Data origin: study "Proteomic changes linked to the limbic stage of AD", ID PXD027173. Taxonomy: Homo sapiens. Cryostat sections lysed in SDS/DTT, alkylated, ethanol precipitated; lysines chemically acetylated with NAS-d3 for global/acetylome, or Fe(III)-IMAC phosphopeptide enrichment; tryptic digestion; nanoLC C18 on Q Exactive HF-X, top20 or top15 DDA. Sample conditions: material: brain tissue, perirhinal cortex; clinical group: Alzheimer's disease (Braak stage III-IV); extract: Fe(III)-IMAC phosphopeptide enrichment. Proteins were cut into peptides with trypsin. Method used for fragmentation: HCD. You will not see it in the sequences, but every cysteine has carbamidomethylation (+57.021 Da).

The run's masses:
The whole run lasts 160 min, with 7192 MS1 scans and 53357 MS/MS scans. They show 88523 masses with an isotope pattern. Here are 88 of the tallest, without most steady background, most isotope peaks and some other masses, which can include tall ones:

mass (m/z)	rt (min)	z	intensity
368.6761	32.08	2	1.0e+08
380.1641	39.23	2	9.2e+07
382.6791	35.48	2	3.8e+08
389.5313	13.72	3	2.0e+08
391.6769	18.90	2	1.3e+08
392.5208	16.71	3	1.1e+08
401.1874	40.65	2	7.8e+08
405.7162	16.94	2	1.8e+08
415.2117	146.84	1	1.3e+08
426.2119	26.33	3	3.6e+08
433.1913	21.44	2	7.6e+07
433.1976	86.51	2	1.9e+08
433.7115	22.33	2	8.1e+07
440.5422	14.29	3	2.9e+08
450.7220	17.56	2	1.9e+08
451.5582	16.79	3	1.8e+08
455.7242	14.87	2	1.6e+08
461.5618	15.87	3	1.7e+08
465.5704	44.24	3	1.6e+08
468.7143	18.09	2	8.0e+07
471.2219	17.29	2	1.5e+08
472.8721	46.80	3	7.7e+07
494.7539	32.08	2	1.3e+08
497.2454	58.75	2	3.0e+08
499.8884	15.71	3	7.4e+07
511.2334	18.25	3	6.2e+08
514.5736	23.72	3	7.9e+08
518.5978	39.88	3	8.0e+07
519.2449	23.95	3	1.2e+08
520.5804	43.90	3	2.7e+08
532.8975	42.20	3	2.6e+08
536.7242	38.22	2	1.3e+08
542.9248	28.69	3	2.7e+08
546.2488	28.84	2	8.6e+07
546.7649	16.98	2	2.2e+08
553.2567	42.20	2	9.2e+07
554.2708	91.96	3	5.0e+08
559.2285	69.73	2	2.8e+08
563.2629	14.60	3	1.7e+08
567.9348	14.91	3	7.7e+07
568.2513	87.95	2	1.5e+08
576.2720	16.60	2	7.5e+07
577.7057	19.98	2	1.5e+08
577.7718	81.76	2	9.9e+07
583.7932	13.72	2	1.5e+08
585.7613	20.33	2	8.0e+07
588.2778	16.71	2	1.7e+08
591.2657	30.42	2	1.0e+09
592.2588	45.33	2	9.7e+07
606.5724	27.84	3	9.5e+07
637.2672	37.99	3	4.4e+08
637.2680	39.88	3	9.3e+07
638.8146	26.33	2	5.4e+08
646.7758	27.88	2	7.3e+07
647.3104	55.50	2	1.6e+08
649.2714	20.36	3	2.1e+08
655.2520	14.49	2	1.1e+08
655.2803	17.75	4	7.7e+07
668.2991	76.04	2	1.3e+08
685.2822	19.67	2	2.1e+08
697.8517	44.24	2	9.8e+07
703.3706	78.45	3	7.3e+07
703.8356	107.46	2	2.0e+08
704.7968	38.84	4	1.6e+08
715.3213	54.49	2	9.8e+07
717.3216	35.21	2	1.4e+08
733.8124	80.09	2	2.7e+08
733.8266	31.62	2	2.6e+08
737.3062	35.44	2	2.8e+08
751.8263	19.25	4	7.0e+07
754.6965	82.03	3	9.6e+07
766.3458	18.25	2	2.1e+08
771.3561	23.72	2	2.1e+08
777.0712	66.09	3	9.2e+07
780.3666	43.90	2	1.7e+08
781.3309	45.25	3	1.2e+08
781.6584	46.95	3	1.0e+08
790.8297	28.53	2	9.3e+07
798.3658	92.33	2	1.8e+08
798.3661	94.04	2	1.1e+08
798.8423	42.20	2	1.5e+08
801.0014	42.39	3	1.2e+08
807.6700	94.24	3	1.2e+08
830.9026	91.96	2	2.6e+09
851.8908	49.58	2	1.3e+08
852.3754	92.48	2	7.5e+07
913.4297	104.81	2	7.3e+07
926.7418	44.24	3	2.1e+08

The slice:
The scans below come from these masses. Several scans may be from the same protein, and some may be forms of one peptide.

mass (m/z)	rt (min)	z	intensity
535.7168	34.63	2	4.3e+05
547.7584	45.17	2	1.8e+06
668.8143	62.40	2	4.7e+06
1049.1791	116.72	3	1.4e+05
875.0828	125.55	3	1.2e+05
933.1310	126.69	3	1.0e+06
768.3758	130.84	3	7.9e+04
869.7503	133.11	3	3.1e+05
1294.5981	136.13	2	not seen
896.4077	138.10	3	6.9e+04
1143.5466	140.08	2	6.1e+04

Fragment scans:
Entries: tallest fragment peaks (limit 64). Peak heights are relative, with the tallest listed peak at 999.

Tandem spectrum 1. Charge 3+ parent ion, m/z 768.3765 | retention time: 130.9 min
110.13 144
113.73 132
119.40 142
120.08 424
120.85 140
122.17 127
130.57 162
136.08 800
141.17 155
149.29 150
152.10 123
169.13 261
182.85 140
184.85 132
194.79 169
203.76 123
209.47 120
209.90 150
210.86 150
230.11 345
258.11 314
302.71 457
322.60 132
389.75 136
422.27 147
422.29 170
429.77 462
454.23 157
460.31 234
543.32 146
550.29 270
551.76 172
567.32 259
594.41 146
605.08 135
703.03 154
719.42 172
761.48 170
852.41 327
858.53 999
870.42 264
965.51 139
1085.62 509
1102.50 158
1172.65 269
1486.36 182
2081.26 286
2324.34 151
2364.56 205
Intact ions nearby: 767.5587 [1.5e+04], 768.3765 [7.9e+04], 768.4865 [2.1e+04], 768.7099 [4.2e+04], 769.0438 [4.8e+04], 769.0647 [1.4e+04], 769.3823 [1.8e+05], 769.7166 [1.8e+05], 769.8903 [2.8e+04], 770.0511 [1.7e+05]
Annotation:
460.31	y(4)
761.48	y(7) +SIT
858.53	y(8) +P
429.77	y(8)^2
258.11	b(2) +QE
454.23	b(4) +PV
567.32	b(5) +I
870.42	b(8) +TDS
1085.62	y(11)-H3PO4
543.32	y(11)-H3PO4^2
1172.65	y(12)-H3PO4
550.29	b(5)-NH3
852.41	b(8)-H2O
1102.50	b(10)-H2O
230.11	a(2)
136.08	immonium Y
What it could be:
  QEPVITDSYSGS[Phospho]TPSITSLIK	moderate
  QEPVITDSYSGST[Phospho]PSITSLIK	very weak
From: DmX-like protein 1 (DMXL1, Q9Y485)

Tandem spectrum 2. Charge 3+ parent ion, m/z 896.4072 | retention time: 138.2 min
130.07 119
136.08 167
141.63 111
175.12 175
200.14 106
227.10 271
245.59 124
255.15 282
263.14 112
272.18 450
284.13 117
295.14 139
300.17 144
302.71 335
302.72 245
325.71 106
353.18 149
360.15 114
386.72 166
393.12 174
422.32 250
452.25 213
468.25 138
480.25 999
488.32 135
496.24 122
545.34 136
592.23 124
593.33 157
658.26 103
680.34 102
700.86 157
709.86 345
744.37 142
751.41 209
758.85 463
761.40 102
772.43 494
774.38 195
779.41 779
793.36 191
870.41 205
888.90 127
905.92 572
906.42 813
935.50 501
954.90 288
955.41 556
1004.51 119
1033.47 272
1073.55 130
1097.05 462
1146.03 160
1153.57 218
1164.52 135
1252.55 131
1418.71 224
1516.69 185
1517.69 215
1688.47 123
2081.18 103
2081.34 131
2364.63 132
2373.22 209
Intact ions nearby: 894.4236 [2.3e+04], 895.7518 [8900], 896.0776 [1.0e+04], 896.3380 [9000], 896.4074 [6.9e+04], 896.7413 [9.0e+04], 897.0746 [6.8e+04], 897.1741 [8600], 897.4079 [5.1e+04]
Annotation:
175.12	y(1) +R
488.32	y(4) +SLL
545.34	y(5) +G
870.41	y(8) +GS[Phospho]T
1033.47	y(9) +Y
1164.52	y(10) +M
1516.69	y(14)
758.85	y(14)^2
954.90	y(17)^2 +PQS[Phospho]
300.17	b(2) +WL
680.34	b(6)
779.41	b(7) +V
772.43	y(8)-H3PO4
386.72	y(8)-H3PO4^2
935.50	y(9)-H3PO4
468.25	y(9)-H3PO4^2
1153.57	y(11)-H3PO4
1418.71	y(14)-H3PO4
709.86	y(14)-H3PO4^2
793.36	y(15)-H3PO4^2
905.92	y(17)-H3PO4^2
761.40	b(7)-H2O
1073.55	b(10)-H3PO4
272.18	a(2)
751.41	a(7)
227.10	int. PE
284.13	int. PEG
353.18	int. PPAS
393.12	int. PQS[Phospho]
480.25	int. PEGPV
658.26	int. PQS[Phospho]PPA
136.08	immonium Y
906.42	y(17)-H3PO4^2+i
955.41	y(17)^2+i
1517.69	y(14)+i
What it could be:
  WLPEGPVPQS[Phospho]PPASMYGS[Phospho]TGSLLR	moderate
  WLPEGPVPQS[Phospho]PPASMYGST[Phospho]GSLLR	very weak
From: PH and SEC7 domain-containing protein 1 (PSD, A5PKW4)

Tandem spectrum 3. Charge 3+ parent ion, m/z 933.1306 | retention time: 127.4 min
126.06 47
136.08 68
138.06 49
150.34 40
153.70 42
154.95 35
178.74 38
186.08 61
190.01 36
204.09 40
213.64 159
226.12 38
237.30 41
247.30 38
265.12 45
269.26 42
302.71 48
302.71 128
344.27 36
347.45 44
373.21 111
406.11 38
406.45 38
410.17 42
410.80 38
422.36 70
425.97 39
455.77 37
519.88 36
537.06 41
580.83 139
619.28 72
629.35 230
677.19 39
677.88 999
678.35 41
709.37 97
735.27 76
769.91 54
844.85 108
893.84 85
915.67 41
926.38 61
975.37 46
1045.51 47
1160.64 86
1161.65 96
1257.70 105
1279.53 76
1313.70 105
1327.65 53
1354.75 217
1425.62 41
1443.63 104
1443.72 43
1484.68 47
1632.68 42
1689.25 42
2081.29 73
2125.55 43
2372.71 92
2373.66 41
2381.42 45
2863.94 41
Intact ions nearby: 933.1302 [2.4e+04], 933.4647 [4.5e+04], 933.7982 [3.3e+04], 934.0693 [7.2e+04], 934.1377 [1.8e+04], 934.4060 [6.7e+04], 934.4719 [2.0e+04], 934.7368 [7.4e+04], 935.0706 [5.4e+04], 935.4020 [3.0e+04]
Annotation:
1160.64	y(11)
580.83	y(11)^2
1257.70	y(12) +P
629.35	y(12)^2
1354.75	y(13) +P
677.88	y(13)^2
709.37	b(7)
1443.63	b(14)
1425.62	b(14)-H2O
226.12	int. PGA
373.21	int. SSVV
1161.65	y(11)+i
What it could be:
  VAPSPWAPSS[Phospho]PTGQPPPGAQSSVVIFR	weak
  VAPSPWAPS[Phospho]SPTGQPPPGAQSSVVIFR	very weak
From: PH and SEC7 domain-containing protein 1 (PSD, A5PKW4), if the peptide is right

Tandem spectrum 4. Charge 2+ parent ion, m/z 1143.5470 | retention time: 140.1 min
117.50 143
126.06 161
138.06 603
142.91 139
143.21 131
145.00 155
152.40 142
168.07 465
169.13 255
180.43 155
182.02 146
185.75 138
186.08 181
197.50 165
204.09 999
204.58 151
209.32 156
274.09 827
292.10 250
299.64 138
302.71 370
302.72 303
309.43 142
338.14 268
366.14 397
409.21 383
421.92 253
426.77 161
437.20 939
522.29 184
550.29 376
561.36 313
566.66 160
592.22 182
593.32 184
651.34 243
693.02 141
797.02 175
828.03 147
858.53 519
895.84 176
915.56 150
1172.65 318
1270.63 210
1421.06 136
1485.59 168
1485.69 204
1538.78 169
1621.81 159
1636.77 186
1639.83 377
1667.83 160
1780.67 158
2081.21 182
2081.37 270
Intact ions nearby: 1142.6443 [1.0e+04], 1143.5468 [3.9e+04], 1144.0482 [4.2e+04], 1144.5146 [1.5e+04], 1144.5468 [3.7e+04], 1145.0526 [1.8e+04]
Annotation:
561.36	y(5)
858.53	y(8) +PSI
1270.63	y(12)
338.14	b(3) +[Gln->pyro-Glu]-QEP
437.20	b(4) +V
550.29	b(5) +I
651.34	b(6) +T
1172.65	y(12)-H3PO4
409.21	a(4)
522.29	a(5)
What it could be:
  [Gln->pyro-Glu]-QEPVITDSYSGST[Phospho]PSITSLIK	weak
  [Gln->pyro-Glu]-QEPVITDSYSGS[Phospho]TPSITSLIK	very weak
  [Gln->pyro-Glu]-QEPVITDSYS[Phospho]GSTPSITSLIK	very weak
From: DmX-like protein 1 (DMXL1, Q9Y485)

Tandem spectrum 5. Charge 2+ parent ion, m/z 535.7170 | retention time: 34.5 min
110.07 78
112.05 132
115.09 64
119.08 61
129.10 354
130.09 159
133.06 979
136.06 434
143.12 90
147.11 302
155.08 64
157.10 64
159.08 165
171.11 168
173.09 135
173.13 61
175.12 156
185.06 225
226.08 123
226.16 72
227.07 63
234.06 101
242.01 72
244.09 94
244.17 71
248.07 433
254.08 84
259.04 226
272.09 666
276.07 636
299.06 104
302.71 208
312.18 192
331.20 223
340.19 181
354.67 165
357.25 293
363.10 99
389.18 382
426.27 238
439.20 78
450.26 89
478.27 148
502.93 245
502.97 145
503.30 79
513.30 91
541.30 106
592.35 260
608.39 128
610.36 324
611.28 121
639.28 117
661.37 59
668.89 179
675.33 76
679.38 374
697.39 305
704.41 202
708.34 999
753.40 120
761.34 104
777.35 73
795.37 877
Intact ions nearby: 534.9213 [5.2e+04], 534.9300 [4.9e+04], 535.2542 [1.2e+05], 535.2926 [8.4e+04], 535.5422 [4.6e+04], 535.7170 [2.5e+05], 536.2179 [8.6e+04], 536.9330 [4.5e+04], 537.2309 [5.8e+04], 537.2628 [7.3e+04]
Annotation:
147.11	y(1) +K
357.25	y(3) +PL
611.28	y(5) +SS[Phospho]
708.34	y(6) +P
354.67	y(6)^2
795.37	y(7) +S
276.07	b(2) +DC
363.10	b(3) +S
129.10	y(1)-H2O
130.09	y(1)-NH3
426.27	y(4)-H3PO4
513.30	y(5)-H3PO4
610.36	y(6)-H3PO4
697.39	y(7)-H3PO4
777.35	y(7)-H2O
389.18	y(7)-H2O^2
248.07	a(2)
What it could be:
  DCSPSS[Phospho]PLK	strong
  DCSPS[Phospho]SPLK	very weak
From: DmX-like protein 1 (DMXL1, Q9Y485)

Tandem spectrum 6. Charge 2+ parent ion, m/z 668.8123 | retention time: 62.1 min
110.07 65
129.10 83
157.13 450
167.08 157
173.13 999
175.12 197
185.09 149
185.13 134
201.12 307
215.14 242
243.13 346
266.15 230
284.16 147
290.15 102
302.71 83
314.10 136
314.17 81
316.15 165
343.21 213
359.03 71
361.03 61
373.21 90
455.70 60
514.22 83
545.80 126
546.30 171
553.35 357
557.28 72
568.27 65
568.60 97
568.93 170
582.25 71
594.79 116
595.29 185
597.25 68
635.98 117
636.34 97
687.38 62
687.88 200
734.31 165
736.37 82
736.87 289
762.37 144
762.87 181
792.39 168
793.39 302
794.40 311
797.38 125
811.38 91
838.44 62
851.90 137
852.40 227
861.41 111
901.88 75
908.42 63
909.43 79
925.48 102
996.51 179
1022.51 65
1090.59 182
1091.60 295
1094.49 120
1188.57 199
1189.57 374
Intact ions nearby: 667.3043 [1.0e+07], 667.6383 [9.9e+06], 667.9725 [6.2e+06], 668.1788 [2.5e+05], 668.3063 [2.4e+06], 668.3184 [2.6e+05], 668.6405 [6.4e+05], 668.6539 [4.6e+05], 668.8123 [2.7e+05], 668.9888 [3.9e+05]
Annotation:
175.12	y(1) +R
343.21	y(3) +PA
553.35	y(5) +PL
1094.49	y(10)
243.13	b(2) +LE
314.17	b(3) +A
838.44	y(8)-H3PO4
925.48	y(9)-H3PO4
996.51	y(10)-H3PO4
215.14	a(2)
What it could be:
  LEAST[Phospho]SDPLPAR	weak
  LEASTS[Phospho]DPLPAR	weak
  LEAS[Phospho]TSDPLPAR	very weak
From: PH and SEC7 domain-containing protein 1 (PSD, A5PKW4)

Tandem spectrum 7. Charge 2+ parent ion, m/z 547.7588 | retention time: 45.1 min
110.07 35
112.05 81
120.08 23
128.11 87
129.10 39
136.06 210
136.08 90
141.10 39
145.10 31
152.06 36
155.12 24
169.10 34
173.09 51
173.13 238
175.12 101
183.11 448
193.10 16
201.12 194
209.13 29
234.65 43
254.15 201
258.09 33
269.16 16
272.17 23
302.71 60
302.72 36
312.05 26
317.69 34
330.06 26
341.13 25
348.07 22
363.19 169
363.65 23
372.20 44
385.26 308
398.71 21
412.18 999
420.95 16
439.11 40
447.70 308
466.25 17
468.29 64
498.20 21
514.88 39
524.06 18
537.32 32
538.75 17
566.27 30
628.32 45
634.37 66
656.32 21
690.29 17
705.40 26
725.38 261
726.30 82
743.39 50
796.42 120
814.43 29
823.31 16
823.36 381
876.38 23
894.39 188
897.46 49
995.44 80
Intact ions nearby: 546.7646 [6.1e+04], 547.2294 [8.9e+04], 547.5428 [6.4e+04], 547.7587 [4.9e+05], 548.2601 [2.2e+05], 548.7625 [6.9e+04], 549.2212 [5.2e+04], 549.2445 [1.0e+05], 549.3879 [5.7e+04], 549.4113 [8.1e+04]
Annotation:
175.12	y(1) +R
385.26	y(3) +PL
566.27	y(4) +T[Phospho]
726.30	y(5) +C
363.65	y(5)^2
823.36	y(6) +P
412.18	y(6)^2
894.39	y(7) +A
447.70	y(7)^2
995.44	y(8) +T
201.12	b(2) +VT
468.29	y(4)-H3PO4
234.65	y(4)-H3PO4^2
628.32	y(5)-H3PO4
725.38	y(6)-H3PO4
363.19	y(6)-H3PO4^2
796.42	y(7)-H3PO4
876.38	y(7)-H2O
398.71	y(7)-H3PO4^2
897.46	y(8)-H3PO4
183.11	b(2)-H2O
254.15	b(3)-H2O
173.13	a(2)
538.75	parent-H2O^2
141.10	int. AP-CO
145.10	int. TA-CO
169.10	int. AP
173.09	int. TA
258.09	int. PC
439.11	int. PCT[Phospho]
What it could be:
  VTAPCT[Phospho]PLR	very strong
From: PH and SEC7 domain-containing protein 1 (PSD, A5PKW4)

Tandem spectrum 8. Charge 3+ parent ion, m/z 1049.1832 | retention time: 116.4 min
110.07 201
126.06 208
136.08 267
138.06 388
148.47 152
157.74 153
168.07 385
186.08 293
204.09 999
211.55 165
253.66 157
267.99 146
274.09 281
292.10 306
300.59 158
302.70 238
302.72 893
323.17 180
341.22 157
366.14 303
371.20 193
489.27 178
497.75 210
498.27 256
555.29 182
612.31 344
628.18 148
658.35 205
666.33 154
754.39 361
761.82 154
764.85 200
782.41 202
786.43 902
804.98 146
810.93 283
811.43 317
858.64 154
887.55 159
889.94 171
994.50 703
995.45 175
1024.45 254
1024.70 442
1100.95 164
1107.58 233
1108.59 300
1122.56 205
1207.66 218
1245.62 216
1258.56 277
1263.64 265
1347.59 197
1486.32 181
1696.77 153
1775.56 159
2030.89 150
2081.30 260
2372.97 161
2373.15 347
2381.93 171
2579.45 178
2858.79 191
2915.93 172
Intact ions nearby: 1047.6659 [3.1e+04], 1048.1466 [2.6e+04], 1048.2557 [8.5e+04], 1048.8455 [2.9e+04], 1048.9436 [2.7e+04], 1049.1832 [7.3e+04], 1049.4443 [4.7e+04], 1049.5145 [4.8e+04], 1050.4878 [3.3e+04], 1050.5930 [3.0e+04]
Annotation:
498.27	y(4)
555.29	y(5) +G
612.31	y(6) +G
782.41	y(8) +GL
994.50	y(10) +PN[Deamidated]
497.75	y(10)^2
1107.58	y(11) +L
786.43	b(8)
1108.59	b(11) +PPQ
1207.66	b(12) +V
754.39	b(16)^2
810.93	b(17)^2 +L
1263.64	y(13)-H2O
323.17	int. PPQ
110.07	immonium H
136.08	immonium Y
811.43	b(17)^2+i
What it could be:
  NLVHGPPAPPQVGADGLY[Phospho]SSLPN[Deamidated]GLGGPPER picked at isotope +1	strong
From: PH and SEC7 domain-containing protein 1 (PSD, A5PKW4)

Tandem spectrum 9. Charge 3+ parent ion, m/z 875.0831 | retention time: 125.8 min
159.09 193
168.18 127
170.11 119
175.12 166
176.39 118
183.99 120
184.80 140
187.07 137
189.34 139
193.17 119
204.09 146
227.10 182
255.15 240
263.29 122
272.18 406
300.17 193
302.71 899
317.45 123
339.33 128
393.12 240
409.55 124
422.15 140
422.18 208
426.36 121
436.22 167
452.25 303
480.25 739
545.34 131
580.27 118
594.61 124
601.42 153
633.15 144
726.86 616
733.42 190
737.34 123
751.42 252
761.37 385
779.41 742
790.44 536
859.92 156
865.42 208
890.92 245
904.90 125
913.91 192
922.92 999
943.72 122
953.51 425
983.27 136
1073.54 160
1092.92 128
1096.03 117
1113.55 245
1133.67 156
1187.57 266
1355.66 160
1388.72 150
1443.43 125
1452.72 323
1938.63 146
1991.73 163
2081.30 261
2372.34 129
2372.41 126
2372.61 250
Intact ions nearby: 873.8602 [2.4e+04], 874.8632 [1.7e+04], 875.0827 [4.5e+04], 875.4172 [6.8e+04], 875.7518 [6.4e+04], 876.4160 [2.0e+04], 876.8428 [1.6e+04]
Annotation:
175.12	y(1) +R
545.34	y(5)
733.42	y(7) +ST
790.44	y(8) +G
953.51	y(9) +Y
1187.57	y(11) +SM[Oxidation]
1355.66	y(13) +PA
1452.72	y(14) +P
726.86	y(14)^2
922.92	y(17)^2 +PQS[Phospho]
300.17	b(2) +WL
779.41	b(7)
1388.72	y(14)-CH4SO
761.37	y(15)-H3PO4^2
890.92	y(17)-CH4SO^2
913.91	y(17)-H2O^2
1113.55	y(22)-H3PO4^2
1073.54	b(10)-H3PO4
272.18	a(2)
751.42	a(7)
187.07	int. EG
227.10	int. PE
393.12	int. PQS[Phospho]
480.25	int. PEGPV
159.09	immonium W
What it could be:
  WLPEGPVPQS[Phospho]PPASM[Oxidation]YGSTGSLLR	strong
From: PH and SEC7 domain-containing protein 1 (PSD, A5PKW4)

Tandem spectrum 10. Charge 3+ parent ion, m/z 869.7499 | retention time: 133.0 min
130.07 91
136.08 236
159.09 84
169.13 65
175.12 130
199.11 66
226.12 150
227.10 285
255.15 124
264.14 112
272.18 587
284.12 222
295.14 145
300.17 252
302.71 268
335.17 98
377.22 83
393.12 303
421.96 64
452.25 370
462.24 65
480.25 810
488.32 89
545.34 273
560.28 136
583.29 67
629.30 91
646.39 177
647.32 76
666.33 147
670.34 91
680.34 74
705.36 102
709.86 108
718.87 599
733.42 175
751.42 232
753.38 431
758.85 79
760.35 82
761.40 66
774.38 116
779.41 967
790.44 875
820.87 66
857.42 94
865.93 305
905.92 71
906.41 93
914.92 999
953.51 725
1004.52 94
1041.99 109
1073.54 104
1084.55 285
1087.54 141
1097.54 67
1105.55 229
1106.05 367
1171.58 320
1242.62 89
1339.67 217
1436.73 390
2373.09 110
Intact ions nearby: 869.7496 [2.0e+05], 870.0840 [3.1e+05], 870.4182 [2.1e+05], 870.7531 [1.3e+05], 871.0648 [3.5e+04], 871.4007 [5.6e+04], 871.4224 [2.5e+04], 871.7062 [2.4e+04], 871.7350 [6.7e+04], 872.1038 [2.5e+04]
Compared with scan 9, this peptide measures about 16.00 Da lighter. Recurring here: scan 9's b(2), b(7), y(1), y(5), y(7), y(8) and y(9). Moved by the same mass, divided by the ion's charge: scan 9's y(11) to 1171.58, y(13) to 1339.67, y(14) to 1436.73, y(14)^2 to 718.87, y(17)^2 to 914.92.
Annotation:
175.12	y(1) +R
488.32	y(4) +SLL
545.34	y(5) +G
646.39	y(6) +T
733.42	y(7) +S
790.44	y(8) +G
953.51	y(9) +Y
1084.55	y(10) +M
1171.58	y(11) +S
1242.62	y(12) +A
1339.67	y(13) +P
670.34	y(13)^2
1436.73	y(14) +P
718.87	y(14)^2
914.92	y(17)^2 +PQS[Phospho]
300.17	b(2) +WL
583.29	b(5) +PEG
680.34	b(6) +P
779.41	b(7) +V
1004.52	b(9) +PQ
709.86	y(14)-H2O^2
753.38	y(15)-H3PO4^2
865.93	y(17)-H3PO4^2
905.92	y(17)-H2O^2
906.41	y(17)-NH3^2
1105.55	y(22)-H3PO4^2
761.40	b(7)-H2O
1073.54	b(10)-H3PO4
272.18	a(2)
751.42	a(7)
199.11	int. PE-CO
226.12	int. PQ
227.10	int. PE
284.12	int. PEG
393.12	int. PQS[Phospho]
480.25	int. PEGPV
136.08	immonium Y
159.09	immonium W
1106.05	y(22)-H3PO4^2+i
What it could be:
  WLPEGPVPQS[Phospho]PPASMYGSTGSLLR	very strong
From: PH and SEC7 domain-containing protein 1 (PSD, A5PKW4)

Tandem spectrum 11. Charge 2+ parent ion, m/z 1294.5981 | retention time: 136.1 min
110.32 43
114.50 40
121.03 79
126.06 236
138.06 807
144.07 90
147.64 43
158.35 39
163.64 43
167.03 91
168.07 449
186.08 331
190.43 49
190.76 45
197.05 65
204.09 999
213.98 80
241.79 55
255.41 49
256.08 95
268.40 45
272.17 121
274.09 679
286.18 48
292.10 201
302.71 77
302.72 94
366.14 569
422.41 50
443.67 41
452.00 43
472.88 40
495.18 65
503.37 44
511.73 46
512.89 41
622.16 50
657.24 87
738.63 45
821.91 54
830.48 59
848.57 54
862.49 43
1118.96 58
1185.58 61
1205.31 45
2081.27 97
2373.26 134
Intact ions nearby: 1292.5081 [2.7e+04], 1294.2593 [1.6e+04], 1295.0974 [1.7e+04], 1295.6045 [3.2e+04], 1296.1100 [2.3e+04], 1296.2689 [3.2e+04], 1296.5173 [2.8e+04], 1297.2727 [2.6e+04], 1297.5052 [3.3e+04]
Annotation:
272.17	y(2) +PR
286.18	b(3) +LAT
What it could be:
  LATLFGGPADTGFLNQGDTWSS[Phospho]PR	weak
  LATLFGGPADTGFLNQGDTWS[Phospho]SPR	very weak
From: PH and SEC7 domain-containing protein 1 (PSD, A5PKW4), if the peptide is right

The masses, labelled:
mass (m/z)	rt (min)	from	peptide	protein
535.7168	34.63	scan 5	DCSPSS[Phospho]PLK (site uncertain)	DMXL1
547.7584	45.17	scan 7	VTAPCT[Phospho]PLR	PSD
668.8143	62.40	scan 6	LEAST[Phospho]SDPLPAR (site uncertain)	PSD
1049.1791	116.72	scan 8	NLVHGPPAPPQVGADGLY[Phospho]SSLPN[Deamidated]GLGGPPER picked at isotope +1	PSD
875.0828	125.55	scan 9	WLPEGPVPQS[Phospho]PPASM[Oxidation]YGSTGSLLR	PSD
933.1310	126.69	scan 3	VAPSPWAPSS[Phospho]PTGQPPPGAQSSVVIFR (only a guess)	PSD, if the peptide is right
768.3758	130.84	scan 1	QEPVITDSYSGS[Phospho]TPSITSLIK (site uncertain)	DMXL1
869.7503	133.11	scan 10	WLPEGPVPQS[Phospho]PPASMYGSTGSLLR	PSD
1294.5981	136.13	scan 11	LATLFGGPADTGFLNQGDTWSS[Phospho]PR (uncertain)	PSD, if the peptide is right
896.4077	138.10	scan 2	WLPEGPVPQS[Phospho]PPASMYGS[Phospho]TGSLLR (site uncertain)	PSD
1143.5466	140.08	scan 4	[Gln->pyro-Glu]-QEPVITDSYSGST[Phospho]PSITSLIK (site uncertain)	DMXL1

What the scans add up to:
- Scans 1, 4 and 5: 2 peptides of DmX-like protein 1 (DMXL1, Q9Y485). These scans cover residues 1247-1267 and 1903-1911 of its 3027 residues.
- Scans 2, 6, 7, 8, 9 and 10: 4 peptides of PH and SEC7 domain-containing protein 1 (PSD, A5PKW4). These scans cover residues 25-48, 63-71, 151-162 and 172-202 of its 1024 residues. Scans 3 and 11 may belong here too.